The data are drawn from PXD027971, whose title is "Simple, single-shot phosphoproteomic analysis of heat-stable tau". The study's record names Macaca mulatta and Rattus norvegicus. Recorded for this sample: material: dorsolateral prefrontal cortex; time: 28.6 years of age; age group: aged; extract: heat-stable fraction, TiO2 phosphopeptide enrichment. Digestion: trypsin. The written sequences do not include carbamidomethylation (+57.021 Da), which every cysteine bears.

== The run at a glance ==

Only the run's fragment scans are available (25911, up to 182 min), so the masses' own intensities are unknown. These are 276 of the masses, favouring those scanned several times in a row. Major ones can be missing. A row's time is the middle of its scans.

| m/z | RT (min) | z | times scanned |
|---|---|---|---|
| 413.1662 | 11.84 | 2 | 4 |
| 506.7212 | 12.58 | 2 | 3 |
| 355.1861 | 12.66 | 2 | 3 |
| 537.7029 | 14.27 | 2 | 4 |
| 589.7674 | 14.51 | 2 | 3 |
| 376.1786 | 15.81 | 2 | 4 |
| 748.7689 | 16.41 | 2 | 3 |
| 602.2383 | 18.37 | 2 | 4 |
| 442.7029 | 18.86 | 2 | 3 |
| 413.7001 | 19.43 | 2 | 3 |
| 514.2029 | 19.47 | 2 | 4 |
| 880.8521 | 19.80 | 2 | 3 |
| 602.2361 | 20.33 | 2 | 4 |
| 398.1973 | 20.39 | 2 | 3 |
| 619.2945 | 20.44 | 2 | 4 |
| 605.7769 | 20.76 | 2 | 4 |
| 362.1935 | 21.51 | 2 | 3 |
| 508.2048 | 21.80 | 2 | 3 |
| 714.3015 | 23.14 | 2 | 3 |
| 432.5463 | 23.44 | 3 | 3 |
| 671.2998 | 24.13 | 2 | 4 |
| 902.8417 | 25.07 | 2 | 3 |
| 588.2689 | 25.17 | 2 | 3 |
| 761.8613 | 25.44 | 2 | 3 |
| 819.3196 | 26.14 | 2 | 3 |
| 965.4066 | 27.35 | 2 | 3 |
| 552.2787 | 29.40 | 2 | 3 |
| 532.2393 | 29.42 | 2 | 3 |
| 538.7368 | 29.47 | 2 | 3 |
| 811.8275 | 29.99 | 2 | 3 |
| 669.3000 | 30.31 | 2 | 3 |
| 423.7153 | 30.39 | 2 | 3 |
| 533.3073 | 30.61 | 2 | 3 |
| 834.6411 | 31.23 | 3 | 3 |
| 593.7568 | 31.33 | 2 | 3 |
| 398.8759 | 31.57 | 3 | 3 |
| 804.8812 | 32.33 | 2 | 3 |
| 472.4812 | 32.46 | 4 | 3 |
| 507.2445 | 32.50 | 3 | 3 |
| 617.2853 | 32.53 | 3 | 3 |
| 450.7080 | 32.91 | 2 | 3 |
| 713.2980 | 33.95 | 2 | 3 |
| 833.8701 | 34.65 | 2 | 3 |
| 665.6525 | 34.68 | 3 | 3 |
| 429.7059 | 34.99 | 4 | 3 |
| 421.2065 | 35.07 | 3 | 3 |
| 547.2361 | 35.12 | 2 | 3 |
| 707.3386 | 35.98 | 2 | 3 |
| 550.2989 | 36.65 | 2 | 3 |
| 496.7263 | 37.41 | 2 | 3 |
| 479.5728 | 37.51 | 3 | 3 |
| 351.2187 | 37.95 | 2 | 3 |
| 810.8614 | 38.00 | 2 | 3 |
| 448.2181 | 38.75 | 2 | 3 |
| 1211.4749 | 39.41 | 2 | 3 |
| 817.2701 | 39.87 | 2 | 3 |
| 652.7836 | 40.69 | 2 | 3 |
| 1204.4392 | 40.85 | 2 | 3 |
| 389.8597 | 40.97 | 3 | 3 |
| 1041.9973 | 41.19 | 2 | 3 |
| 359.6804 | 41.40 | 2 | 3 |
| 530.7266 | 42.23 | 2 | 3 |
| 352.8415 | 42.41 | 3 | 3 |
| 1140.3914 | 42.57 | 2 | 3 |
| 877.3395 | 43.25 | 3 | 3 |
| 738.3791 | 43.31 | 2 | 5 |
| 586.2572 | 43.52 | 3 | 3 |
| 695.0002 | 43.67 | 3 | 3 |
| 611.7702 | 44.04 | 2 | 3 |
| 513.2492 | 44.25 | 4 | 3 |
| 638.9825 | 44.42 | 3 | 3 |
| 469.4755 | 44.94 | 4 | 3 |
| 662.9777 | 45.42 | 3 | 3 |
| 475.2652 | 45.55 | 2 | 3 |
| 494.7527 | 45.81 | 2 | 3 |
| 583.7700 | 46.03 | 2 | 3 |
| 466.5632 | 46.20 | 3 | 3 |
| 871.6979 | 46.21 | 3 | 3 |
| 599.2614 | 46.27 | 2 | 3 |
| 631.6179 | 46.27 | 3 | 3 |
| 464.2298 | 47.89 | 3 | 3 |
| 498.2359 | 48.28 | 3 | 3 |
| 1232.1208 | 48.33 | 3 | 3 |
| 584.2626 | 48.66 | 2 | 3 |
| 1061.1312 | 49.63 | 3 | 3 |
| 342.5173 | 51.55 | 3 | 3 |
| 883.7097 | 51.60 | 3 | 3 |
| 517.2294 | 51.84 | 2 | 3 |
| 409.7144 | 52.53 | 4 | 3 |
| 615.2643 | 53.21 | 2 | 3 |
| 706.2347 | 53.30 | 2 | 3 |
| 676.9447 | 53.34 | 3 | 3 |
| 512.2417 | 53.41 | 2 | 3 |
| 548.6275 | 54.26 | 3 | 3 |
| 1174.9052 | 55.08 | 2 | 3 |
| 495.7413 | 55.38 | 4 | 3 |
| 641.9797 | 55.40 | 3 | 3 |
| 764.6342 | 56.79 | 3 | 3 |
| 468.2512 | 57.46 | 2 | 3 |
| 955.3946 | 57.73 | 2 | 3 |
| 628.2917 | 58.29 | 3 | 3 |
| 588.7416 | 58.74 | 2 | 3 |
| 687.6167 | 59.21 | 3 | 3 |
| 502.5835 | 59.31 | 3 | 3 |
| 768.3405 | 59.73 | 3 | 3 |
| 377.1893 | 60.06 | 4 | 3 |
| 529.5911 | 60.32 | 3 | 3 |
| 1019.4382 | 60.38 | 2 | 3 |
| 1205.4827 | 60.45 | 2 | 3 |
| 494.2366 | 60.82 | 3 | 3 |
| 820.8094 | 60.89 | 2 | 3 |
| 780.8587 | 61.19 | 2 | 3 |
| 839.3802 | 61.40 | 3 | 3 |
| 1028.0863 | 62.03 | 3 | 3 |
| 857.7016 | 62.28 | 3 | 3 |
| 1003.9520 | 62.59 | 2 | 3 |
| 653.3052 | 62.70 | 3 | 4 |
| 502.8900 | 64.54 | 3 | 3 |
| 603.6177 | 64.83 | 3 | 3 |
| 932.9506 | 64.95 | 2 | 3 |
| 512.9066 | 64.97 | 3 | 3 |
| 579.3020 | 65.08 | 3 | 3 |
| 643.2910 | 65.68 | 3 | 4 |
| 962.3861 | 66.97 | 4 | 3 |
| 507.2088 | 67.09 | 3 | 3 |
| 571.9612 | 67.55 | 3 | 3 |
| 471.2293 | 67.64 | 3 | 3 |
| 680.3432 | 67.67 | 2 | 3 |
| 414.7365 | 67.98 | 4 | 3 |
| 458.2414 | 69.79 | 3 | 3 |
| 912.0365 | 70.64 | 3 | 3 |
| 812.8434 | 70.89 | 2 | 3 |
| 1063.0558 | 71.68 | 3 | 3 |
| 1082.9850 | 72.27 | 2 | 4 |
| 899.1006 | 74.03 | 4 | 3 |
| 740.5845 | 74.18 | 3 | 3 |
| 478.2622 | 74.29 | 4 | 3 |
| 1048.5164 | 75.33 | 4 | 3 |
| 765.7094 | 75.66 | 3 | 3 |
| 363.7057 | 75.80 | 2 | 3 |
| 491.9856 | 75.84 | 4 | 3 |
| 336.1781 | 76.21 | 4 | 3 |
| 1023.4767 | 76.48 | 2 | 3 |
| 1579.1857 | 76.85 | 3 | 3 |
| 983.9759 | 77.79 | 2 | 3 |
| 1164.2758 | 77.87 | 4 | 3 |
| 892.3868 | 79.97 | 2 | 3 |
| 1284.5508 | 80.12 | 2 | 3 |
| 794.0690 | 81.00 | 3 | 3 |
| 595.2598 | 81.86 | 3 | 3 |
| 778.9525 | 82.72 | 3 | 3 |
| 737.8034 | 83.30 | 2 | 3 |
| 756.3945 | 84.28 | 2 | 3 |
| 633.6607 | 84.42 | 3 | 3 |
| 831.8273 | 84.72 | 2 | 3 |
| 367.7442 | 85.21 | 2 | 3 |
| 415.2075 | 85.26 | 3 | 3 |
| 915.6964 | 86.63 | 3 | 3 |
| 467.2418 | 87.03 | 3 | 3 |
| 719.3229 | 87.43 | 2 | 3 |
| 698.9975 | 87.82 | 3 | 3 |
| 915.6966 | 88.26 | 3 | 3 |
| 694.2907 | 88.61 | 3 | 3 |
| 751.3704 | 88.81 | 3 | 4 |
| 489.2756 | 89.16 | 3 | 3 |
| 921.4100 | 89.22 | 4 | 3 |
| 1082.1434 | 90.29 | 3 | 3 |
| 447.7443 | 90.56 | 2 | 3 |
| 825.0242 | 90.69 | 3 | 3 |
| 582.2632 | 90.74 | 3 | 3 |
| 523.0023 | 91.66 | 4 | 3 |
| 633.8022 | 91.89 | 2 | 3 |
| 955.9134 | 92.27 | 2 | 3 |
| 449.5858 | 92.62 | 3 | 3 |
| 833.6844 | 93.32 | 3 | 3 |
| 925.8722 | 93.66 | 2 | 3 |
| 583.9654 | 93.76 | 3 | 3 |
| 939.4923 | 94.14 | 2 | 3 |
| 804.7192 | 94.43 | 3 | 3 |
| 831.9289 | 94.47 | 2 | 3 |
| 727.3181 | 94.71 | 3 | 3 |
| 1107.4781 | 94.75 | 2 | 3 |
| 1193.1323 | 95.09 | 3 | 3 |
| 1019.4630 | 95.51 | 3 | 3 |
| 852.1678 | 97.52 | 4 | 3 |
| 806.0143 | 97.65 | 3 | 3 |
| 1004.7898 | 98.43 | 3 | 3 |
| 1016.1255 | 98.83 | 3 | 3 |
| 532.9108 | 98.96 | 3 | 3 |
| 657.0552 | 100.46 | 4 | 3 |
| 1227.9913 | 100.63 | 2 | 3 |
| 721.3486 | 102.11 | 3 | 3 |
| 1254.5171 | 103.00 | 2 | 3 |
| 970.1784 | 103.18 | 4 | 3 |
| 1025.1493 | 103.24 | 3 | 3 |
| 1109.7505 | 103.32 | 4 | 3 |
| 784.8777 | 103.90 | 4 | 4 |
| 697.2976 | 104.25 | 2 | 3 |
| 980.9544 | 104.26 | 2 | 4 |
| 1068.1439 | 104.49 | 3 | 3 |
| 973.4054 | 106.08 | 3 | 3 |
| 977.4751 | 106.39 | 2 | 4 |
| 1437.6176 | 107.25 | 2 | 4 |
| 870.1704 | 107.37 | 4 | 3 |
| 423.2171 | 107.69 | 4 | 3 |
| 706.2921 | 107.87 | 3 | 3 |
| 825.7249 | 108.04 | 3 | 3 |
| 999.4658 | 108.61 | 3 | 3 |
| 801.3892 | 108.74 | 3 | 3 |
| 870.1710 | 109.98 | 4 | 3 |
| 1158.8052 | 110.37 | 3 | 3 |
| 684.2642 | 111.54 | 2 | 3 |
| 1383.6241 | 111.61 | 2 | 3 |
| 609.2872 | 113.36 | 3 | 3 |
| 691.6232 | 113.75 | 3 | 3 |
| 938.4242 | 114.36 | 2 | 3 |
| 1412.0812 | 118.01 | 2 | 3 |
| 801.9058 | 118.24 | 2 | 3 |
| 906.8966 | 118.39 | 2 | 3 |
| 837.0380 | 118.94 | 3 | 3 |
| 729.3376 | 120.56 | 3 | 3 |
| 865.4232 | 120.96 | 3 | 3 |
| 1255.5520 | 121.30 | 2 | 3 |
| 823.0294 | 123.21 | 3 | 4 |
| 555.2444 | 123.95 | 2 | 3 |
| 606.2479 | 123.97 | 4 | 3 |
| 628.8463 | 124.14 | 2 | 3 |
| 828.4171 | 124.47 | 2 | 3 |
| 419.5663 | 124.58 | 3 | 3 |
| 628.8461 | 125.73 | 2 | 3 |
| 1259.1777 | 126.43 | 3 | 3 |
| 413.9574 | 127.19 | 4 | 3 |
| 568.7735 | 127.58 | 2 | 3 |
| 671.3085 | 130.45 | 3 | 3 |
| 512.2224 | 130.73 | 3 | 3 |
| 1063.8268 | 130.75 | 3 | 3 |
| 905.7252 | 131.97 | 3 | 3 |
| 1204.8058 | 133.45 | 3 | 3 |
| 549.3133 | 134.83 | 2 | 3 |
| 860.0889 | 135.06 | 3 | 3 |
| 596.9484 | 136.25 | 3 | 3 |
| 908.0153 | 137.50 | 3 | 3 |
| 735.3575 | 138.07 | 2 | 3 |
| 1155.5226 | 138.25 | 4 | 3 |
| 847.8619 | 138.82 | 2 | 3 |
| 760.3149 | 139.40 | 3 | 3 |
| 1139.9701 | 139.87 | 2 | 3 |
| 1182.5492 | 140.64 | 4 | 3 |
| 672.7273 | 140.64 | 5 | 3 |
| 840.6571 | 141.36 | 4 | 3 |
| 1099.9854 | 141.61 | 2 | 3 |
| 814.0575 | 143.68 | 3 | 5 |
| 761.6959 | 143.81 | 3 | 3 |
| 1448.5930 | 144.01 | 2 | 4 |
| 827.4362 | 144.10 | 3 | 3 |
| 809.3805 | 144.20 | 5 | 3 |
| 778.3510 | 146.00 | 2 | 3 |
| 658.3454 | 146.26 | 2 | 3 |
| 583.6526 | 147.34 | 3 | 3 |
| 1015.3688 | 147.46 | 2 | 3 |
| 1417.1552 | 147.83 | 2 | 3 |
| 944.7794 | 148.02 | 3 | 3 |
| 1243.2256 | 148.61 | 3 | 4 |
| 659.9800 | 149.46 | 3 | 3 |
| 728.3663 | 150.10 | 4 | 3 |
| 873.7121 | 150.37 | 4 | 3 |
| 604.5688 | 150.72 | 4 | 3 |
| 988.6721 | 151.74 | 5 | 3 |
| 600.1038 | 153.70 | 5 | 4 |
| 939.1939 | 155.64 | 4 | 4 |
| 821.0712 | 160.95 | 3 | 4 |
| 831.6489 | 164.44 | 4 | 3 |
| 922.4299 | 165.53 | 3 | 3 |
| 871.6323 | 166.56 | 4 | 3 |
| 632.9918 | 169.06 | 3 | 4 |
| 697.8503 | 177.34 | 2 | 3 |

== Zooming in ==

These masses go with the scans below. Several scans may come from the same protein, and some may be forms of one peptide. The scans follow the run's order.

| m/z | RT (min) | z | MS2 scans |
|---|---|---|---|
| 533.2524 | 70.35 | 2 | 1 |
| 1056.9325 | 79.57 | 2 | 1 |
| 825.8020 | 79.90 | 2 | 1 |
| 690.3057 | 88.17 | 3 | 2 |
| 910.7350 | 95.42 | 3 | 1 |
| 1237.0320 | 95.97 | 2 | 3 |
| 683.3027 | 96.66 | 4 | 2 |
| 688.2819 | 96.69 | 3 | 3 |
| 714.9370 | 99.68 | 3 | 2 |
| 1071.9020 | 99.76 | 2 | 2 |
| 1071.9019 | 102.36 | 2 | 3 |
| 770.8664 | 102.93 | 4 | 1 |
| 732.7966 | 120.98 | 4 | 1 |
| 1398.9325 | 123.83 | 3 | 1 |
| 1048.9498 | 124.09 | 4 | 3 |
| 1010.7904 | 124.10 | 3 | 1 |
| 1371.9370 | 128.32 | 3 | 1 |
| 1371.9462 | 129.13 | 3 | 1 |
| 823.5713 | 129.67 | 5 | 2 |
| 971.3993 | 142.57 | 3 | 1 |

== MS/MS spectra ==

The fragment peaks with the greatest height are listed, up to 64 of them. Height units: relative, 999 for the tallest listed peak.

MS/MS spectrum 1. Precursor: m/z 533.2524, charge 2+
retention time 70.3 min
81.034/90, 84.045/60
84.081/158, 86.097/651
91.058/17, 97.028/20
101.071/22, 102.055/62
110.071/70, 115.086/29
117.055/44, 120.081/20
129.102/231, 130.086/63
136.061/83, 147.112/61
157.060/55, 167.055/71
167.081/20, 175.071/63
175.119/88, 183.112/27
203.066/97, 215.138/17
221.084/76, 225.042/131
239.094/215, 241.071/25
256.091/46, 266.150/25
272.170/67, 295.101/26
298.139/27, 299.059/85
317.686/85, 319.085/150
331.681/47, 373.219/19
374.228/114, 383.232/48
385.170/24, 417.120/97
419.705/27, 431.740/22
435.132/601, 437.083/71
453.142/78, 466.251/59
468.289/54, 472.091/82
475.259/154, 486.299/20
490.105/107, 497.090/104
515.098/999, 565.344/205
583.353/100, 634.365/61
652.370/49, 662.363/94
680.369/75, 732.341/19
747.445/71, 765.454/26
Labelled peaks: y1 +R at 175.119, y2 +P at 272.170, y3 +T at 373.219, y4 +L at 486.299, y5 +P at 583.353, b2 +SD at 203.066, y4-H2O at 468.289, y5-H2O at 565.344, y6-H3PO4 at 652.370, y6-H2O at 732.341, y7-H3PO4 at 765.454, y7-H3PO4++ at 383.232, b3-H2O at 298.139, b4-H3PO4 at 385.170, a2 at 175.071, L/I immonium at 86.097
Rank 1: SDIS[+79.9663]PLTPR
Assignment confidence: 99%
Also possible: none close

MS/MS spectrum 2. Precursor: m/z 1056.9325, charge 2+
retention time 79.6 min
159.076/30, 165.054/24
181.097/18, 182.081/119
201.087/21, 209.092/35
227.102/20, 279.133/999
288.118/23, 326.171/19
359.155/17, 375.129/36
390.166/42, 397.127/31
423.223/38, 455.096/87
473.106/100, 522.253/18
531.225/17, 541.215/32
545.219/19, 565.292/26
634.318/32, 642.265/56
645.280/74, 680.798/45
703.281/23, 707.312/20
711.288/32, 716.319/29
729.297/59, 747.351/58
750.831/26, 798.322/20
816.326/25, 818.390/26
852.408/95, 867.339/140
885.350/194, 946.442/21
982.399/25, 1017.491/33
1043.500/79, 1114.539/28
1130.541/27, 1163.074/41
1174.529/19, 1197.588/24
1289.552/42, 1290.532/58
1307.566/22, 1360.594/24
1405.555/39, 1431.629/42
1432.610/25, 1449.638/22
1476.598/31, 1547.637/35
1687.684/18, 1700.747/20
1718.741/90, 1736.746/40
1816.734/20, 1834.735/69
Labelled peaks: y1 +Y at 182.081, y2 +P at 279.133, y11 at 1130.541, b5 at 541.215, b6 +T at 642.265, b7 +S at 729.297, b8 +S at 816.326, b12 at 1290.532, b13 +D at 1405.555, b13++ at 703.281, b14 +A at 1476.598, b15 +A at 1547.637, b18 +SAE at 1834.735, y3-H2O at 390.166, b7-H2O at 711.288, b8-H2O at 798.322, b9-H3PO4 at 885.350, b10-H3PO4 at 982.399, b13-H3PO4 at 1307.566, b15-H3PO4 at 1449.638, b17-H2O at 1687.684, b18-H3PO4 at 1736.746, b18-H2O at 1816.734, int. AS at 159.076, int. AE at 201.087, int. EP-H2O at 209.092, int. EP at 227.102, int. SAE at 288.118, int. PID at 326.171, int. ASAE at 359.155, int. PPID at 423.223
Rank 1: TAACHTSSS[+79.9663]PPIDAASAEPY
Assignment confidence: 95%
Also possible: none close

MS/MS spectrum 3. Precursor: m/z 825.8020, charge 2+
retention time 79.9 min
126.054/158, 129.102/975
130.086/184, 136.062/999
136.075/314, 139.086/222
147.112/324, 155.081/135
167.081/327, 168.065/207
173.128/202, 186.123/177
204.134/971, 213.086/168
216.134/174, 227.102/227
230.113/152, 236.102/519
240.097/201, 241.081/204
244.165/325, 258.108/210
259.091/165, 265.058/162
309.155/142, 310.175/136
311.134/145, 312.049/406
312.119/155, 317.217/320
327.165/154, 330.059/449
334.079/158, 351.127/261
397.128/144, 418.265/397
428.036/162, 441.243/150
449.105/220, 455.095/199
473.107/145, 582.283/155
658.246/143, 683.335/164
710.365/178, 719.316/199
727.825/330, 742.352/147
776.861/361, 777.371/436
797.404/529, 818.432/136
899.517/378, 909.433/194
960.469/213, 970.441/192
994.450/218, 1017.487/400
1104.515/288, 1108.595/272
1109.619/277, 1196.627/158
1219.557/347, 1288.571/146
Labelled peaks: y1 +K at 147.112, y2 +G at 204.134, y3 +I at 317.217, y4 +T at 418.265, y6 +YE at 710.365, y7 +S at 797.404, y8 +Y at 960.469, y9 +G at 1017.487, y10 +S at 1104.515, b2 +S[+79.9663]P at 265.058, y1-H2O at 129.102, y1-NH3 at 130.086, y2-H2O at 186.123, y12-H3PO4 at 1288.571, b2-H3PO4 at 167.081, b3-H3PO4 at 334.079, b4-H3PO4 at 449.105, Y immonium at 136.075
Rank 1: S[+79.9663]PS[+79.9663]DSGYSYETIGK
Assignment confidence: 99%
Also possible: none close

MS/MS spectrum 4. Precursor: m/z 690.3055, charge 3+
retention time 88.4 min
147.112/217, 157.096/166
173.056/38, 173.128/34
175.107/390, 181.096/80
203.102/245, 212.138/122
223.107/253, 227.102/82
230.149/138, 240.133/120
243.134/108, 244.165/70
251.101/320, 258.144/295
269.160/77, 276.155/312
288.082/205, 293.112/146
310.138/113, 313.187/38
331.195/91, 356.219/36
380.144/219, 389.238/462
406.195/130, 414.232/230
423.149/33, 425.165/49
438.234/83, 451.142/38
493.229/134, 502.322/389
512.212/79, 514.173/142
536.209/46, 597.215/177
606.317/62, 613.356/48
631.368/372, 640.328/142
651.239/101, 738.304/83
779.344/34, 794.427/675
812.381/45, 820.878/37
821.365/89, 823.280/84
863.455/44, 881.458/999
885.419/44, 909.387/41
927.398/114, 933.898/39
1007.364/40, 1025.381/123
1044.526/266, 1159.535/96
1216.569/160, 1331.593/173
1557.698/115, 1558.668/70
Labelled peaks: y1 +K at 147.112, y2 +E at 276.155, y3 +I at 389.238, y4 +I at 502.322, y5 +E at 631.368, y6 +Y at 794.427, y7 +S at 881.458, y8 +Y at 1044.526, y10 +GD at 1216.569, y11 +D at 1331.593, y13 +PE at 1557.698, y13++ at 779.344, y15++ +KT[+79.9663] at 933.898, b2 +TT at 203.102, b3 +K at 331.195, b4 +T[+79.9663] at 512.212, b6 +PE at 738.304, b9 +DGD at 1025.381, y2-H2O at 258.144, y5-H2O at 613.356, y7-H2O at 863.455, b3-H2O at 313.187, b3-H2O++ at 157.096, b4-H3PO4 at 414.232, b6-H3PO4 at 640.328, b8-H3PO4 at 812.381, b9-H3PO4 at 927.398, b9-H2O at 1007.364, a2 at 175.107, int. DG at 173.056, int. TK-H2O at 212.138, int. YS-CO at 223.107, int. PE at 227.102, int. TK at 230.149, int. EI at 243.134, int. YS at 251.101, int. DGD at 288.082, int. YE at 293.112, int. EII at 356.219, int. SYE at 380.144, int. YEI at 406.195, int. GDYS at 423.149, int. DGDY at 451.142, int. SYEI at 493.229, int. PEDGD at 514.173, int. KT[+79.9663]PE at 536.209
Rank 1: TTKT[+79.9663]PEDGDYSYEIIEK
Assignment confidence: 99%
Also possible: none close

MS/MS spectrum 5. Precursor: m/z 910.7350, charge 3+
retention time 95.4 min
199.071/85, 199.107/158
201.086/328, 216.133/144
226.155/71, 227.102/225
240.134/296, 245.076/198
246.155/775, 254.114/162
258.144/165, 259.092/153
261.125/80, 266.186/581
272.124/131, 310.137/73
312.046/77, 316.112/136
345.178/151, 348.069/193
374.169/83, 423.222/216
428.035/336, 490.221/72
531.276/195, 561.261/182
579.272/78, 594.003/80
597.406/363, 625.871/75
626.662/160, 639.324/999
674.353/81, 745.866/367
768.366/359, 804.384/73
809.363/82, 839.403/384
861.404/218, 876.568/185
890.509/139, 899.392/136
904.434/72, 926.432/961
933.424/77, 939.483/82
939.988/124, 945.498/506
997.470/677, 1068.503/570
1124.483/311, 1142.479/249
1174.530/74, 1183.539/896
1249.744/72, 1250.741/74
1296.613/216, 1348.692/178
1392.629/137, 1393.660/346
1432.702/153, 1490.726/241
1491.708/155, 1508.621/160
Labelled peaks: y5 at 639.324, y6 +E at 768.366, y7 +A at 839.403, y8 +S at 926.432, y9 +A at 997.470, y10 +A at 1068.503, y11 +D at 1183.539, y12 +I at 1296.613, y13 +P at 1393.660, y14 +P at 1490.726, y14++ at 745.866, b2 +EK at 258.144, b8 at 899.392, b2-H2O at 240.134, b11-H3PO4 at 1142.479, int. EP-CO at 199.107, int. AE at 201.086, int. EP at 227.102, int. PY at 261.125, int. PPID at 423.222
Rank 1: EKTAACHTSSS[+79.9663]PPIDAASAEPYGFR
Assignment confidence: 45%
Also possible: EKTAACHTS[+79.9663]SSPPIDAASAEPYGFR (prob. 20%); EKT[+79.9663]AACHTSSSPPIDAASAEPYGFR (prob. 20%); EKTAACHTSS[+79.9663]SPPIDAASAEPYGFR (prob. 10%)

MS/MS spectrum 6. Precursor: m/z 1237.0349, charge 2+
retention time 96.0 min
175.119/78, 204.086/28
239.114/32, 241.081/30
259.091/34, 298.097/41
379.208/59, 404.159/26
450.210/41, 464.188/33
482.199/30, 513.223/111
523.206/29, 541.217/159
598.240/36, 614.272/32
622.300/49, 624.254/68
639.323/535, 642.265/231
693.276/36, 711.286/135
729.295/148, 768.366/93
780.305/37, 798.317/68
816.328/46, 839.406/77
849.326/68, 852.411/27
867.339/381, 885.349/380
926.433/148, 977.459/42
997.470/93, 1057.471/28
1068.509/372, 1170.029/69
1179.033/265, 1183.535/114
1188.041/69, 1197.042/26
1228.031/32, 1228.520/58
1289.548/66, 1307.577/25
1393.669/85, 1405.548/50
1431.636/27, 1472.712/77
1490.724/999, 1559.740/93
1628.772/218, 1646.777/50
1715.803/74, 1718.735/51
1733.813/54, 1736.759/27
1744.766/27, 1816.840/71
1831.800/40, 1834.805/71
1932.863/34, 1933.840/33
Compared with scan 2, the neutral mass is about 360.20 Da heavier. Recurring here: that scan's b5, b6, b7, b8 and b13. Shifted by that mass: that scan's y2 to 639.323 (y5 here), y11 to 1490.724 (y14 here).
Labelled peaks: y1 +R at 175.119, y3 +GF at 379.208, y5 +PY at 639.323, y6 +E at 768.366, y7 +A at 839.406, y8 +S at 926.433, y9 +A at 997.470, y10 +A at 1068.509, y11 +D at 1183.535, y13 +PI at 1393.669, y14 +P at 1490.724, y16 +SS[+79.9663] at 1744.766, y17 +S at 1831.800, b4 at 404.159, b5 +H at 541.217, b6 +T at 642.265, b7 +S at 729.295, b8 +S at 816.328, b13 at 1405.548, y5-NH3 at 622.300, y14-H2O at 1472.712, y15-H3PO4 at 1559.740, y16-H3PO4 at 1646.777, y17-H3PO4 at 1733.813, b5-H2O at 523.206, b6-H2O at 624.254, b7-H2O at 711.286, b8-H2O at 798.317, b9-H3PO4 at 885.349, b13-H3PO4 at 1307.577, b18-H3PO4 at 1736.759, a5 at 513.223, a6 at 614.272, precursor-H3PO4++ at 1188.041, precursor-NH3++ at 1228.520, int. HT at 239.114, int. CH at 298.097
Rank 1: TAACHTSSS[+79.9663]PPIDAASAEPYGFR
Assignment confidence: 90%
Also possible: none close

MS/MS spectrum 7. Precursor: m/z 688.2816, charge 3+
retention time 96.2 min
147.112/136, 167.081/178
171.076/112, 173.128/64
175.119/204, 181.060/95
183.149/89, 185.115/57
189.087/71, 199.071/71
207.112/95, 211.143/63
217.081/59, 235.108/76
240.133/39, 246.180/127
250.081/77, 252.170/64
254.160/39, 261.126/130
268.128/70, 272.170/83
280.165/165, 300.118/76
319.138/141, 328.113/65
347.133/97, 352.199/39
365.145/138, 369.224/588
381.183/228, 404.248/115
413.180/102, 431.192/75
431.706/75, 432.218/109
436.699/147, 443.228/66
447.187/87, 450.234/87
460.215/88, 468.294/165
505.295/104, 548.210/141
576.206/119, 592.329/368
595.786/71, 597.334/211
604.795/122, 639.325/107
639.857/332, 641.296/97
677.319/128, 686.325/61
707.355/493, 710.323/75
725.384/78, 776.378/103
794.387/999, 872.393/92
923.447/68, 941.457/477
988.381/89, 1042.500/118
Labelled peaks: y1 +K at 147.112, y2 +V at 246.180, y4 +SA at 404.248, y5 +T at 505.295, y6 +S at 592.329, y7 +D at 707.355, y8 +S at 794.387, y9 +F at 941.457, y10 +T at 1042.500, b2 +ES at 217.081, y8-H2O at 776.378, y9-H2O at 923.447, y12-H3PO4++ at 604.795, y13-H3PO4++ at 686.325, b2-H2O at 199.071, b5-H2O at 576.206, a2 at 189.087
Rank 1: ESS[+79.9663]PLYS[+79.9663]PTFSDSTSAVK
Assignment confidence: 95%
Also possible: none close

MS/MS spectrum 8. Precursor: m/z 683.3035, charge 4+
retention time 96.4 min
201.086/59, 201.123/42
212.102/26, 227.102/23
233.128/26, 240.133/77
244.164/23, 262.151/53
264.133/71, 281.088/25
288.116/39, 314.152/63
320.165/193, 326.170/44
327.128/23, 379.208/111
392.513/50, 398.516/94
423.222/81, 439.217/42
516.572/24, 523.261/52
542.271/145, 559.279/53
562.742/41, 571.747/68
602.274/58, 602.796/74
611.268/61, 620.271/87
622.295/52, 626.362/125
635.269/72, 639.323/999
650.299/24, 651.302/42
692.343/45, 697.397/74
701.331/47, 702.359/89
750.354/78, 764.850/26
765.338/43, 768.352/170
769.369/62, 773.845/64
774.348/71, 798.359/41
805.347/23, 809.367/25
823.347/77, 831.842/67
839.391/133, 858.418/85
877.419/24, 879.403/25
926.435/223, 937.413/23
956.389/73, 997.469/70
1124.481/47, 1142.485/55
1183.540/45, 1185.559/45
Labelled peaks: y3 +GFR at 379.208, y4 +Y at 542.271, y5 +P at 639.323, y5++ at 320.165, y8 +SAE at 926.435, y9 +A at 997.469, y11 +DA at 1183.540, b7 at 798.359, b15++ at 831.842, y5-NH3 at 622.295, y6-H2O at 750.354, b2-H2O at 240.133, b11-H3PO4 at 1142.485, b11-H3PO4++ at 571.747, b12-H3PO4++ at 620.271, int. AE at 201.086, int. EP at 227.102, int. SAE at 288.116, int. PID at 326.170, int. PPID at 423.222
Rank 1: EKTAACHTSSS[+79.9663]PPIDAASAEPYGFR
Assignment confidence: 50%
Also possible: EKTAACHTSS[+79.9663]SPPIDAASAEPYGFR (prob. 15%); EKTAACHTS[+79.9663]SSPPIDAASAEPYGFR (prob. 15%); EKTAACHT[+79.9663]SSSPPIDAASAEPYGFR (prob. 5%)

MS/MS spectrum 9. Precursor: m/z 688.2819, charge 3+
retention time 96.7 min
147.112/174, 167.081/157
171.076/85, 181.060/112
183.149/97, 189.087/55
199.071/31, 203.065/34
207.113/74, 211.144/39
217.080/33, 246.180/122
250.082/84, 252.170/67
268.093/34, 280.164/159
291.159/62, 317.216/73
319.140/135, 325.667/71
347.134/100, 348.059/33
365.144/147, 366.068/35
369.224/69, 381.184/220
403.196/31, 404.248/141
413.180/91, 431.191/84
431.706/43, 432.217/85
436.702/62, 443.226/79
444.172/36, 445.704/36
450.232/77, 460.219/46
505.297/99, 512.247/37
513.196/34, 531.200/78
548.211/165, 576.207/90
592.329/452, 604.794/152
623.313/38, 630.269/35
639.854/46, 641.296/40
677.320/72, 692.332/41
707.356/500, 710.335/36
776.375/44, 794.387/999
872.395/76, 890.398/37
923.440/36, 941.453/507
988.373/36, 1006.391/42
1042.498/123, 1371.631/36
The same precursor as scan 7. The peaks in common include scan 7's y2, y4, y5, y6, y7, y8, y9 and y10.
Labelled peaks: y1 +K at 147.112, y2 +V at 246.180, y3 +A at 317.216, y4 +S at 404.248, y5 +T at 505.297, y6 +S at 592.329, y7 +D at 707.356, y8 +S at 794.387, y9 +F at 941.453, y10 +T at 1042.498, b2 +ES at 217.080, y8-H2O at 776.375, y9-H2O at 923.440, y12-H3PO4++ at 604.794, y13-H3PO4 at 1371.631, b2-H2O at 199.071, b3-H2O at 366.068, b5-H2O at 576.207, a2 at 189.087, int. PL-CO at 183.149, int. SD at 203.065, int. PL at 211.144
Rank 1: ESS[+79.9663]PLYS[+79.9663]PTFSDSTSAVK
Assignment confidence: 95%
Also possible: none close

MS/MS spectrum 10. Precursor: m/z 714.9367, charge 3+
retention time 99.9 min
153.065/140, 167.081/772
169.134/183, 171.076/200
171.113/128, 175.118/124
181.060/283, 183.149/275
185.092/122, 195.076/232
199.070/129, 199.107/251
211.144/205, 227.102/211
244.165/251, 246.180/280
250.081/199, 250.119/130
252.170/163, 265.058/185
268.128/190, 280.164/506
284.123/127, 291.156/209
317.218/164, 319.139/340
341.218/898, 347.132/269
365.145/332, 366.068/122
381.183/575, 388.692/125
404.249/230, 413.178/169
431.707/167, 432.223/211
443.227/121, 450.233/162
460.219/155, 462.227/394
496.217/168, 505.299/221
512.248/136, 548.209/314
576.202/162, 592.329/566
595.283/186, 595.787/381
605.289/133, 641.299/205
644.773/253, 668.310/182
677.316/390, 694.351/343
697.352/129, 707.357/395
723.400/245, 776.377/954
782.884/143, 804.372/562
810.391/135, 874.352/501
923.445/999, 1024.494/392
Against scan 9, this peptide measures about 79.96 Da heavier. Shared peaks include scan 9's y2, y3, y4, y5, y6 and y7. Shifted by that mass: scan 9's y8 to 874.352.
Labelled peaks: y2 +VK at 246.180, y3 +A at 317.218, y4 +S at 404.249, y5 +T at 505.299, y6 +S at 592.329, y7 +D at 707.357, y8 +S[+79.9663] at 874.352, y8-H3PO4 at 776.377, y8-H3PO4++ at 388.692, y9-H3PO4 at 923.445, y9-H3PO4++ at 462.227, y10-H3PO4 at 1024.494, y12-H3PO4++ at 644.773, b2-H2O at 199.070, b3-H2O at 366.068, b5-H2O at 576.202
Rank 1: ESS[+79.9663]PLYS[+79.9663]PTFS[+79.9663]DSTSAVK
Assignment confidence: 55%
Also possible: ES[+79.9663]S[+79.9663]PLYSPTFS[+79.9663]DSTSAVK (prob. 25%); ES[+79.9663]SPLYS[+79.9663]PTFS[+79.9663]DSTSAVK (prob. 15%)

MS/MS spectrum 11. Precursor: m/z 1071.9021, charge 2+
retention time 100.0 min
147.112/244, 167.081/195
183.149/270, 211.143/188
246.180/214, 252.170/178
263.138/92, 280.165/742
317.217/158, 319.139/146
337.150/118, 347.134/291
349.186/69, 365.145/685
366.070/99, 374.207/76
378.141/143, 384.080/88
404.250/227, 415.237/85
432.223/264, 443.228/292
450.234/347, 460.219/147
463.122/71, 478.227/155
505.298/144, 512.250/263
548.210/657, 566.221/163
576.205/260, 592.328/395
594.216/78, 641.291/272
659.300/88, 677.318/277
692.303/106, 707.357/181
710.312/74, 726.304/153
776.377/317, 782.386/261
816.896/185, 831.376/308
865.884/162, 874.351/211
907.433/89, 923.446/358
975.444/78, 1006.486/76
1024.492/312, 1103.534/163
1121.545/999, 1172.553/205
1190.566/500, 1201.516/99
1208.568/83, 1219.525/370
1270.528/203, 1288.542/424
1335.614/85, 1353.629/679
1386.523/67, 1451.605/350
Against scan 9, this peptide measures about 79.97 Da heavier. Recurring here: scan 9's y1, y2, y3, y4, y5, y6 and y7. Shifted by that mass: scan 9's y8 to 874.351.
Labelled peaks: y1 +K at 147.112, y2 +V at 246.180, y3 +A at 317.217, y4 +S at 404.250, y5 +T at 505.298, y6 +S at 592.328, y7 +D at 707.357, y8 +S[+79.9663] at 874.351, y11 +PTF at 1219.525, y12 +S[+79.9663] at 1386.523, b3 +ESS[+79.9663] at 384.080, b5 +PL at 594.216, y8-H3PO4 at 776.377, y9-H3PO4 at 923.446, y10-H3PO4 at 1024.492, y11-H3PO4 at 1121.545, y11-H2O at 1201.516, y12-H3PO4 at 1288.542, y13-H3PO4 at 1451.605, y13-H3PO4++ at 726.304, y15-H3PO4++ at 831.376, b3-H2O at 366.070, b4-H2O at 463.122, b5-H2O at 576.205, b6-H3PO4 at 659.300, a5 at 566.221, int. PL-CO at 183.149, int. PL at 211.143, int. PLY at 374.207, int. S[+79.9663]PL at 378.141
Rank 1: ESS[+79.9663]PLYS[+79.9663]PTFS[+79.9663]DSTSAVK
Assignment confidence: 70%
Also possible: ES[+79.9663]SPLYS[+79.9663]PTFS[+79.9663]DSTSAVK (prob. 25%)

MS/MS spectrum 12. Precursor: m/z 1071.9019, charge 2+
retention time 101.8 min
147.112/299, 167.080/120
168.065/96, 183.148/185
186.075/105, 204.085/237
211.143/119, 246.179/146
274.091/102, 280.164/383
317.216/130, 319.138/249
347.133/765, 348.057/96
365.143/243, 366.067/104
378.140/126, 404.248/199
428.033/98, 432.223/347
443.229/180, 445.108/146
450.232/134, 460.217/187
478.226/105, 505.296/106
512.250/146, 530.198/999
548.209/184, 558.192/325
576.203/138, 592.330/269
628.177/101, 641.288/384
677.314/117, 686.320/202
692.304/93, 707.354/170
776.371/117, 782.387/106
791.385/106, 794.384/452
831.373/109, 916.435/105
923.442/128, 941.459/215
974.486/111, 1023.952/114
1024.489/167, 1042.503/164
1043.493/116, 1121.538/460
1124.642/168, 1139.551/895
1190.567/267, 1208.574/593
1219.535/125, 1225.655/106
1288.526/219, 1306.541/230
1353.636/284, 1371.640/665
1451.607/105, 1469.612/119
Relative to scan 9, this peptide measures about 79.97 Da heavier. Shared peaks include that scan's y3, y4, y5, y6, y7, y8, y9 and y10.
Labelled peaks: y1 +K at 147.112, y2 +V at 246.179, y3 +A at 317.216, y4 +S at 404.248, y5 +T at 505.296, y6 +S at 592.330, y7 +D at 707.354, y8 +S at 794.384, y9 +F at 941.459, y10 +T at 1042.503, y11 +P at 1139.551, y12 +S[+79.9663] at 1306.541, y13 +Y at 1469.612, y8-H2O at 776.371, y9-H2O at 923.442, y10-H2O at 1024.489, y11-H2O at 1121.538, y12-H3PO4 at 1208.574, y12-H2O at 1288.526, y13-H3PO4 at 1371.640, y13-H2O at 1451.607, y13-H3PO4++ at 686.320, y15-H3PO4++ at 791.385, y15-H2O++ at 831.373, b3-H3PO4 at 366.067, b5-H3PO4 at 576.203, int. PL-CO at 183.148, int. PL at 211.143, int. S[+79.9663]PL at 378.140
Rank 1: ES[+79.9663]S[+79.9663]PLYS[+79.9663]PTFSDSTSAVK
Assignment confidence: 98%
Also possible: none close

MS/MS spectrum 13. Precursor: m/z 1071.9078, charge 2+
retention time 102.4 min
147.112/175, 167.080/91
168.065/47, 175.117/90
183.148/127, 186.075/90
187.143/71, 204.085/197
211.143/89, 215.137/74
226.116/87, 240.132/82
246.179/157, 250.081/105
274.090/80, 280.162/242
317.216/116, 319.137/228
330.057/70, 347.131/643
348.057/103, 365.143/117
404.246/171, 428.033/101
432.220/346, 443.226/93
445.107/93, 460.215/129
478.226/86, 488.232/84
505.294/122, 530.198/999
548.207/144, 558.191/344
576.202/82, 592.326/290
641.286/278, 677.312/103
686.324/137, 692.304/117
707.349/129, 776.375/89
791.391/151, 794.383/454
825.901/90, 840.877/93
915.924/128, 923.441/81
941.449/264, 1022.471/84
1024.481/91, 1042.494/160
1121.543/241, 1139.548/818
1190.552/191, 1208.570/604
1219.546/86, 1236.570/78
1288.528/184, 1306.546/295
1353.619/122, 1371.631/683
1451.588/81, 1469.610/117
Same precursor as scan 12. The peaks in common include that scan's y6, y7, y8, y9, y10, y11, y12 and y13.
Labelled peaks: y1 +K at 147.112, y2 +V at 246.179, y3 +A at 317.216, y4 +S at 404.246, y5 +T at 505.294, y6 +S at 592.326, y7 +D at 707.349, y8 +S at 794.383, y9 +F at 941.449, y10 +T at 1042.494, y11 +P at 1139.548, y12 +S[+79.9663] at 1306.546, y13 +Y at 1469.610, y8-H2O at 776.375, y9-H2O at 923.441, y10-H2O at 1024.481, y11-H2O at 1121.543, y12-H3PO4 at 1208.570, y12-H2O at 1288.528, y13-H3PO4 at 1371.631, y13-H2O at 1451.588, y13-H3PO4++ at 686.324, y15-H3PO4++ at 791.391, b5-H3PO4 at 576.202, int. PL-CO at 183.148, int. PL at 211.143
Rank 1: ES[+79.9663]S[+79.9663]PLYS[+79.9663]PTFSDSTSAVK
Assignment confidence: 98%
Also possible: none close

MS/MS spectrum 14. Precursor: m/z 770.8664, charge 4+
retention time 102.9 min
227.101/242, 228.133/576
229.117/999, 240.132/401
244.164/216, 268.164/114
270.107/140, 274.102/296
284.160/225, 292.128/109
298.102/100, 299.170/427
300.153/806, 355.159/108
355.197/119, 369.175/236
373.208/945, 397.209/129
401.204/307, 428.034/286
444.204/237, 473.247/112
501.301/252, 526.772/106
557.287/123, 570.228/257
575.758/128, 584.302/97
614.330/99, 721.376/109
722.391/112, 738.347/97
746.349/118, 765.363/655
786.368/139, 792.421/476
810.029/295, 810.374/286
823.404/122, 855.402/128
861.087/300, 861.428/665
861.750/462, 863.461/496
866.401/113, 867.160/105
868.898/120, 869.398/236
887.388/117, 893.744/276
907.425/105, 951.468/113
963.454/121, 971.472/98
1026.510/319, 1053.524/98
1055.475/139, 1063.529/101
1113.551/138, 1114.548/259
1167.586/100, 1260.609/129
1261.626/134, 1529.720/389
Labelled peaks: y3 +PEK at 373.208, y4 +K at 501.301, y6 +YQ at 792.421, y7 +A at 863.461, y8 +Y at 1026.510, y9 +S at 1113.551, y9++ at 557.287, y10 +F at 1260.609, y13 +PGD at 1529.720, y13++ at 765.363, y24+++ at 893.744, b2 +DL at 229.117, b3 +A at 300.153, b4 +T at 401.204, y3-H2O at 355.197, y18-H3PO4++ at 971.472, b18-H3PO4++ at 861.428, int. PE at 227.101, int. PGL at 268.164, int. PGD at 270.107, int. YQ at 292.128, int. PGLE at 397.209, y9 13C at 1114.548
Rank 1: DLATPGLEKDS[+79.9663]GGKTPGDFSYAYQKPEK as its M+1 isotope
Assignment confidence: 50%
Also possible: DLATPGLEKDSGGKT[+79.9663]PGDFSYAYQKPEK as its M+1 isotope (prob. 40%)

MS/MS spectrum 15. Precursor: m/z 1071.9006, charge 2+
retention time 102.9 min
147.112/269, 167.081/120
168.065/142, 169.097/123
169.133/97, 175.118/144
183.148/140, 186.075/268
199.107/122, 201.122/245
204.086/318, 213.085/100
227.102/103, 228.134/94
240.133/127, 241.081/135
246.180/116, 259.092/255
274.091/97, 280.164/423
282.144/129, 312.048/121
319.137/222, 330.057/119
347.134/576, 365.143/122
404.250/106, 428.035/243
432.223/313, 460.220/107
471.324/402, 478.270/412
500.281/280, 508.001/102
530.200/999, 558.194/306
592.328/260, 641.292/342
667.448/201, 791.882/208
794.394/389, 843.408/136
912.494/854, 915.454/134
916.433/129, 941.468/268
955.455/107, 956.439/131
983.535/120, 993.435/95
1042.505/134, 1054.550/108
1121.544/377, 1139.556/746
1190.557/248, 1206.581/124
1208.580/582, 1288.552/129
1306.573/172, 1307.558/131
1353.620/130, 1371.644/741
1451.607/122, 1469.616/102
Same precursor as scan 12. The peaks in common include that scan's y2, y4, y6, y8, y9, y10, y11 and y13.
Labelled peaks: y1 +K at 147.112, y2 +V at 246.180, y4 +SA at 404.250, y6 +ST at 592.328, y8 +SD at 794.394, y9 +F at 941.468, y10 +T at 1042.505, y11 +P at 1139.556, y12 +S[+79.9663] at 1306.573, y13 +Y at 1469.616, y11-H2O at 1121.544, y12-H3PO4 at 1208.580, y12-H2O at 1288.552, y13-H3PO4 at 1371.644, y13-H2O at 1451.607
Rank 1: ES[+79.9663]S[+79.9663]PLYS[+79.9663]PTFSDSTSAVK
Assignment confidence: 95%
Also possible: none close

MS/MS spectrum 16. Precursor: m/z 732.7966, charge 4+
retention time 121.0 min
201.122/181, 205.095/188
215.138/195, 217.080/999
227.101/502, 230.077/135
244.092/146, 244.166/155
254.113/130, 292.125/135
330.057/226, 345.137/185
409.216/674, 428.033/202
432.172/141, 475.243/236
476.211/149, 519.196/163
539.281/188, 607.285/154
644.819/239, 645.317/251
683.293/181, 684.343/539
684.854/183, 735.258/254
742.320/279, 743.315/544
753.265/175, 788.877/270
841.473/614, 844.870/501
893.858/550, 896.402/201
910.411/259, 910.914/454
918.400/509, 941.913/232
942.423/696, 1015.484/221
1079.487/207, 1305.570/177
Labelled peaks: y3 +FSR at 409.216, y6 +AM[+15.9949]D at 742.320, y8 +SL at 942.423, y9 +H at 1079.487, y11 +PE at 1305.570, y15++ at 893.858, b2 +SE at 217.080, b3 +Q at 345.137, b4 +S at 432.172, b5 +S at 519.196, b7 +M[+15.9949]S at 753.265, y4-NH3++ at 254.113, y9-CH4SO at 1015.484, y15-H3PO4++ at 844.870, y16-H3PO4++ at 918.400, b7-H2O at 735.258, int. SI at 201.122, int. FG at 205.095, int. PE at 227.101
Rank 1: SEQSSM[+15.9949]SIEFGQES[+79.9663]PEHSLAM[+15.9949]DFSR
Assignment confidence: 99%
Also possible: none close

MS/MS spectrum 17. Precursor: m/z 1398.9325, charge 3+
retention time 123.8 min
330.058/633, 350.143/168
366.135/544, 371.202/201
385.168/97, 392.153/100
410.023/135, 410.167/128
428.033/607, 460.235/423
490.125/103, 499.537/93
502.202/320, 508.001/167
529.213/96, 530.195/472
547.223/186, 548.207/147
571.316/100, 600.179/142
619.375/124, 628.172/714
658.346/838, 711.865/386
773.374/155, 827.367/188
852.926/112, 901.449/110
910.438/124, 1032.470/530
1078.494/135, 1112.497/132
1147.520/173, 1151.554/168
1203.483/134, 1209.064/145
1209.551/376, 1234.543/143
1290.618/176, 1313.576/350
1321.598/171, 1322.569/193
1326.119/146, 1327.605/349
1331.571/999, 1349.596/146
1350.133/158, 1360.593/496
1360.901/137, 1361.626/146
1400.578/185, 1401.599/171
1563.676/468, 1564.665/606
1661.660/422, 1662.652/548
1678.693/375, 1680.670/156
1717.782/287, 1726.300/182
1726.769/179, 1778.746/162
Labelled peaks: y3 +SHK at 371.202, y5 +SL at 571.316, y6 +S at 658.346, y7 +D at 773.374, y8 +Q at 901.449, y9 +M at 1032.470, y10 +D at 1147.520, y11 +S at 1234.543, y12 +P at 1331.571, y14 +YS[+79.9663] at 1661.660, y32++ at 1726.300, b17++ at 910.438, b23++ at 1209.064, y12-H2O at 1313.576, y14-H3PO4 at 1563.676, y15-H3PO4 at 1678.693, y32-NH3++ at 1717.782, b4-H3PO4 at 410.167, b4-H2O at 490.125, b5-H3PO4 at 547.223, b5-NH3 at 628.172, b13-H2O at 1321.598, b13-NH3 at 1322.569, y14 13C at 1662.652
Rank 1: QS[+79.9663]PDHPTVGAGVLHITENGPTEVDYS[+79.9663]PSDMQDSSLSHK as its M+2 isotope
Assignment confidence: 80%
Also possible: none close

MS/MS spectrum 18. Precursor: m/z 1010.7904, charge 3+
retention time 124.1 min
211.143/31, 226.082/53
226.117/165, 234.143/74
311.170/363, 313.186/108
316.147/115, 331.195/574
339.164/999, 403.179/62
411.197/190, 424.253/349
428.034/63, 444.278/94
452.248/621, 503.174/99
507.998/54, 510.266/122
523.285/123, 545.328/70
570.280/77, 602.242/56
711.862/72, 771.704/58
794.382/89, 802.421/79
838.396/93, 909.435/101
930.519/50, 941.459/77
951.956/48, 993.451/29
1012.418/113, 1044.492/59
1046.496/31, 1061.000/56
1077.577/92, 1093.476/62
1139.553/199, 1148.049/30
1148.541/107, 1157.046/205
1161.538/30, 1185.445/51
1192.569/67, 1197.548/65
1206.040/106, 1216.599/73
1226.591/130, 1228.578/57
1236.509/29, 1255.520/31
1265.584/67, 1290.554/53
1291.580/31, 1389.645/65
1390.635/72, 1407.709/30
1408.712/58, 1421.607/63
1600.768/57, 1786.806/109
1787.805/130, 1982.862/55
Labelled peaks: y8 at 794.382, y9 +F at 941.459, y11 +PT at 1139.553, y11++ at 570.280, y12 +S at 1226.591, y13 +Y at 1389.645, y18 at 1982.862, y22++ at 1265.584, b3 +SDI at 316.147, b4 +S at 403.179, y19-H2O++ at 1061.000
Rank 1: SDISPLT[+79.9663]PRESS[+79.9663]PLYSPTFSDSTSAVK as its M+1 isotope
Assignment confidence: 35%
Also possible: SDISPLTPRES[+79.9663]S[+79.9663]PLYSPTFSDSTSAVK as its M+1 isotope (prob. 20%); SDIS[+79.9663]PLTPRESS[+79.9663]PLYSPTFSDSTSAVK as its M+1 isotope (prob. 15%); SDISPLT[+79.9663]PRES[+79.9663]SPLYSPTFSDSTSAVK as its M+1 isotope (prob. 5%)

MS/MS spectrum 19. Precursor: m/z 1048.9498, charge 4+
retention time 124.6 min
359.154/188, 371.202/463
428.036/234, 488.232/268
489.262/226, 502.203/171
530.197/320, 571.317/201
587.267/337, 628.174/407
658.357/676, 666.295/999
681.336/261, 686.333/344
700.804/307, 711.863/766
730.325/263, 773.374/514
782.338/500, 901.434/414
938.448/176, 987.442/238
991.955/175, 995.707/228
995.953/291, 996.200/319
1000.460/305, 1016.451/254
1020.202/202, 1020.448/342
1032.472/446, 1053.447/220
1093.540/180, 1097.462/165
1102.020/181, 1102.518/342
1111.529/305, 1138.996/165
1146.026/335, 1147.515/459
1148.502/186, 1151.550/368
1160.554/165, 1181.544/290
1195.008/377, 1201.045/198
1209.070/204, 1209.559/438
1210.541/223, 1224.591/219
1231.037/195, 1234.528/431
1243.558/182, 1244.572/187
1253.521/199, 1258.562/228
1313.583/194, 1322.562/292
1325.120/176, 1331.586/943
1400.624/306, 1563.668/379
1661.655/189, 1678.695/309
Labelled peaks: y3 +SHK at 371.202, y5 +SL at 571.317, y6 +S at 658.357, y7 +D at 773.374, y8 +Q at 901.434, y9 +M at 1032.472, y10 +D at 1147.515, y11 +S at 1234.528, y12 +P at 1331.586, y12++ at 666.295, y14 +YS[+79.9663] at 1661.655, b19++ at 995.953, b21+++ +PT at 730.325, b23++ +EV at 1209.070, y12-H2O at 1313.583, y13-H3PO4 at 1400.624, y13-H3PO4++ at 700.804, y14-H3PO4 at 1563.668, y14-H3PO4++ at 782.338, y15-H3PO4 at 1678.695, y23-H3PO4++ at 1253.521, b5-NH3 at 628.174, b13-NH3 at 1322.562, b19-NH3++ at 987.442
Rank 1: QS[+79.9663]PDHPTVGAGVLHITENGPTEVDYS[+79.9663]PSDMQDSSLSHK
Assignment confidence: 85%
Also possible: none close

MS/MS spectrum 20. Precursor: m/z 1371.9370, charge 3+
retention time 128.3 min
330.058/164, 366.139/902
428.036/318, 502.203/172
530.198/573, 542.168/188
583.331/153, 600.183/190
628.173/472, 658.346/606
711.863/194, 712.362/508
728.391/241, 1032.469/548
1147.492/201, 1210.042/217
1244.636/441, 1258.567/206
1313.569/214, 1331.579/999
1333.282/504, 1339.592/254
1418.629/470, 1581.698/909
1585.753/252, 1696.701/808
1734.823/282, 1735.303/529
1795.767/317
Against scan 19, this peptide measures about 78.98 Da lighter. Recurring here: scan 19's y6, y9, y10 and y12.
Labelled peaks: y6 at 658.346, y9 +MQD at 1032.469, y10 +D at 1147.492, y12 +PS at 1331.579, y15 +DYS at 1696.701, y16 +V at 1795.767, y33++ at 1735.303, b13 at 1339.592, y12-H2O at 1313.569, b5-NH3 at 628.173
Rank 1: QS[+79.9663]PDHPTVGAGVLHITEN[+0.9840]GPTEVDYSPSDMQDSSLSHK
Assignment confidence: 80%
Also possible: QS[+79.9663]PDHPTVGAGVLHITENGPTEVDYSPSDMQDSSLSHK as its M+1 isotope (prob. 10%)

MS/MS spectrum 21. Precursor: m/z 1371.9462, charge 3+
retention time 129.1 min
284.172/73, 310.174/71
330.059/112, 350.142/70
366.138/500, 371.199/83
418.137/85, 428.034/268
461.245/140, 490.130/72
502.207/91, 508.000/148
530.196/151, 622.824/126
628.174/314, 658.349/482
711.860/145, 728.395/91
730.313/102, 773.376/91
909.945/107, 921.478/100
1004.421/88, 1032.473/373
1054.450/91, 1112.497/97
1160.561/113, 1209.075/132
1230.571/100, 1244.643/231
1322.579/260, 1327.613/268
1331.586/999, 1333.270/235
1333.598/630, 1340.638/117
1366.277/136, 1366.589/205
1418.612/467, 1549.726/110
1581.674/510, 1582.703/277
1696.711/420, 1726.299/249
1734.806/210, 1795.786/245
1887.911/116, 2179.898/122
Labelled peaks: y2 +HK at 284.172, y3 +S at 371.199, y6 +SSL at 658.349, y7 +D at 773.376, y9 +MQ at 1032.473, y12 +PSD at 1331.586, y13 +S at 1418.612, y14 +Y at 1581.674, y15 +D at 1696.711, y16 +V at 1795.786, y33++ at 1734.806, b23++ at 1209.075, y18-H2O++ at 1004.421, y33-NH3++ at 1726.299, b4-H2O at 490.130, b5-NH3 at 628.174, b13-NH3 at 1322.579, b14-NH3++ at 730.313, int. PDH at 350.142
Rank 1: QS[+79.9663]PDHPTVGAGVLHITENGPTEVDYSPSDMQDSSLSHK as its M+1 isotope
Assignment confidence: 90%
Also possible: none close

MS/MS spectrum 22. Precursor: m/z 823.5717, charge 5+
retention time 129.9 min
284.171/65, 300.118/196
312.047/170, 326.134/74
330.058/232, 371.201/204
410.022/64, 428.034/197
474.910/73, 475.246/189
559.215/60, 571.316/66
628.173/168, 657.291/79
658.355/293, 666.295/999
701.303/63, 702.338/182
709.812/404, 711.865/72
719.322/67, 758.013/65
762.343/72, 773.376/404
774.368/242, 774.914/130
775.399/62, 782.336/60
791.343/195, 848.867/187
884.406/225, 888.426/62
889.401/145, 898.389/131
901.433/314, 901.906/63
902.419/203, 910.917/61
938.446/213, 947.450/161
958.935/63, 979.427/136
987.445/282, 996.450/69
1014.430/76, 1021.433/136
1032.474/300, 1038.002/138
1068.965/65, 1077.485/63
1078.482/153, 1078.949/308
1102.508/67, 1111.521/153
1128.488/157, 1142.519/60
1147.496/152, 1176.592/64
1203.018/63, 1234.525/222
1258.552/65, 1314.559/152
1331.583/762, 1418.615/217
Labelled peaks: y2 +HK at 284.171, y3 +S at 371.201, y5 +SL at 571.316, y6 +S at 658.355, y7 +D at 773.376, y8 +Q at 901.433, y9 +M at 1032.474, y10 +D at 1147.496, y11 +S at 1234.525, y12 +P at 1331.583, y12++ at 666.295, y13 +S at 1418.615, y13++ at 709.812, y14++ +Y at 791.343, y16++ +VD at 898.389, y8-NH3 at 884.406, y12-NH3 at 1314.559, y12-H2O++ at 657.291, y13-NH3++ at 701.303, y14-H2O++ at 782.336, y22-H2O++ at 1203.018, b5-NH3 at 628.173, b17-NH3++ at 901.906, b18-NH3++ at 958.935, b19-NH3++ at 987.445, int. PSD at 300.118, int. PSDMQ at 559.215
Rank 1: QS[+79.9663]PDHPTVGAGVLHITENGPTEVDYSPSDMQDSSLSHK as its M+1 isotope
Assignment confidence: 60%
Also possible: QSPDHPT[+79.9663]VGAGVLHITEN[+0.9840]GPTEVDYSPSDMQDSSLSHK (prob. 15%); Q[+0.9840]SPDHPT[+79.9663]VGAGVLHITENGPTEVDYSPSDMQDSSLSHK (prob. 10%)

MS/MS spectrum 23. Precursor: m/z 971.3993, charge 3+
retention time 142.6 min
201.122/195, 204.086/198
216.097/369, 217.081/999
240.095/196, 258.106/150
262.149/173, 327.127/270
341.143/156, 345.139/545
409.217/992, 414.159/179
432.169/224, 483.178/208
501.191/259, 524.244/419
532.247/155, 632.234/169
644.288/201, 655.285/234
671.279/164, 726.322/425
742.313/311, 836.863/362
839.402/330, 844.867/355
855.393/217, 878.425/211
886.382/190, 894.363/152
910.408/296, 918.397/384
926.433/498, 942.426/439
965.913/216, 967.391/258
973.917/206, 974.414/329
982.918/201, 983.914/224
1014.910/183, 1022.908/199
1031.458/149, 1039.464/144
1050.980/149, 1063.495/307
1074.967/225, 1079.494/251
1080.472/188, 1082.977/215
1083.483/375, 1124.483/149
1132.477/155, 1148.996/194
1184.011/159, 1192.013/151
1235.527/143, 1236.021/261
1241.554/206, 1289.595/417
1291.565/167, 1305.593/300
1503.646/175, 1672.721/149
Against scan 16, the neutral mass is about 15.98 Da lighter. The peaks in common include that scan's b2, b3, b4, y3, y6, y8, y9 and y11.
Labelled peaks: y2 +SR at 262.149, y3 +F at 409.217, y4 +D at 524.244, y5 +M[+15.9949] at 671.279, y6 +A at 742.313, y7 +L at 855.393, y8 +S at 942.426, y9 +H at 1079.494, y11 +PE at 1305.593, y16++ at 967.391, b2 +SE at 217.081, b3 +Q at 345.139, b4 +S at 432.169, y11-H2O++ at 644.288, y13-H3PO4 at 1503.646, y15-H3PO4++ at 844.867, y16-H3PO4++ at 918.397, y17-H3PO4++ at 982.918, y17-H2O++ at 1022.908, y18-H3PO4++ at 1039.464, y19-H3PO4++ at 1082.977, y21-H3PO4++ at 1192.013, y22-H3PO4++ at 1235.527, b3-H2O at 327.127, b4-H2O at 414.159, b5-H2O at 501.191, b6-H2O at 632.234, int. SI at 201.122, int. QS at 216.097, int. EQ-H2O at 240.095, int. EQ at 258.106, y19-H3PO4++ 13C at 1083.483, y22-H3PO4++ 13C at 1236.021
Rank 1: SEQSSMSIEFGQES[+79.9663]PEHSLAM[+15.9949]DFSR
Assignment confidence: 95%
Also possible: none close

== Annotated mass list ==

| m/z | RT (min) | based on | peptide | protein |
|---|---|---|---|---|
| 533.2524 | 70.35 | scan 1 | SDIS[+79.9663]PLTPR | Microtubule-associated protein 1B (G7MU92) |
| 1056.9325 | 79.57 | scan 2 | TAACHTSSS[+79.9663]PPIDAASAEPY | Microtubule-associated protein 1B (G7MU92) |
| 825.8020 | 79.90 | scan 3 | S[+79.9663]PS[+79.9663]DSGYSYETIGK | Microtubule-associated protein 1B (G7MU92) |
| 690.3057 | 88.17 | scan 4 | TTKT[+79.9663]PEDGDYSYEIIEK | Microtubule-associated protein 1B (G7MU92) |
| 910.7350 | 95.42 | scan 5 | EKTAACHTSSS[+79.9663]PPIDAASAEPYGFR (site uncertain) | Microtubule-associated protein 1B (G7MU92) |
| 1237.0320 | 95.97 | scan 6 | TAACHTSSS[+79.9663]PPIDAASAEPYGFR | Microtubule-associated protein 1B (G7MU92) |
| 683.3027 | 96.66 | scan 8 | EKTAACHTSSS[+79.9663]PPIDAASAEPYGFR (site uncertain) | Microtubule-associated protein 1B (G7MU92) |
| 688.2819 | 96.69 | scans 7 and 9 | ESS[+79.9663]PLYS[+79.9663]PTFSDSTSAVK | Microtubule-associated protein 1B (G7MU92) |
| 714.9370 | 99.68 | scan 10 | ESS[+79.9663]PLYS[+79.9663]PTFS[+79.9663]DSTSAVK (site uncertain) | Microtubule-associated protein 1B (G7MU92) |
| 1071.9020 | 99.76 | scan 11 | ESS[+79.9663]PLYS[+79.9663]PTFS[+79.9663]DSTSAVK (site uncertain) | Microtubule-associated protein 1B (G7MU92) |
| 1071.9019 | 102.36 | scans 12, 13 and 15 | ES[+79.9663]S[+79.9663]PLYS[+79.9663]PTFSDSTSAVK | Microtubule-associated protein 1B (G7MU92) |
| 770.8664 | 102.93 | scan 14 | DLATPGLEKDS[+79.9663]GGKTPGDFSYAYQKPEK as its M+1 isotope (site uncertain) | Microtubule-associated protein 1B (G7MU92) |
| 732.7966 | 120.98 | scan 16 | SEQSSM[+15.9949]SIEFGQES[+79.9663]PEHSLAM[+15.9949]DFSR | Microtubule-associated protein 1B (G7MU92) |
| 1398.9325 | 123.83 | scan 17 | QS[+79.9663]PDHPTVGAGVLHITENGPTEVDYS[+79.9663]PSDMQDSSLSHK as its M+2 isotope (uncertain) | Microtubule-associated protein 1B (G7MU92), if the peptide is right |
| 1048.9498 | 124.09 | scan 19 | QS[+79.9663]PDHPTVGAGVLHITENGPTEVDYS[+79.9663]PSDMQDSSLSHK | Microtubule-associated protein 1B (G7MU92) |
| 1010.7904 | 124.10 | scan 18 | SDISPLT[+79.9663]PRESS[+79.9663]PLYSPTFSDSTSAVK as its M+1 isotope (only a guess) | Microtubule-associated protein 1B (G7MU92), if the peptide is right |
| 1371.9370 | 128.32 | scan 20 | QS[+79.9663]PDHPTVGAGVLHITEN[+0.9840]GPTEVDYSPSDMQDSSLSHK (uncertain) | Microtubule-associated protein 1B (G7MU92) |
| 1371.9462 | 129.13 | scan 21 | QS[+79.9663]PDHPTVGAGVLHITENGPTEVDYSPSDMQDSSLSHK as its M+1 isotope | Microtubule-associated protein 1B (G7MU92) |
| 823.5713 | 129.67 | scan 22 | QS[+79.9663]PDHPTVGAGVLHITENGPTEVDYSPSDMQDSSLSHK as its M+1 isotope (modification uncertain) | Microtubule-associated protein 1B (G7MU92) |
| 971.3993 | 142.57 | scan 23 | SEQSSMSIEFGQES[+79.9663]PEHSLAM[+15.9949]DFSR | Microtubule-associated protein 1B (G7MU92) |

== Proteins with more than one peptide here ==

- Scans 1, 2, 3, 4, 5, 6, 7, 8, 9, 10, 11, 12, 13, 14, 15, 16, 19, 20, 21, 22 and 23: 10 peptides of Microtubule-associated protein 1B (EGK_16567, G7MU92). These scans cover residues 1640-1702, 1782-1833, 1850-1877 and 1915-1945 of its 2468 residues. Scans 17 and 18 may belong here too.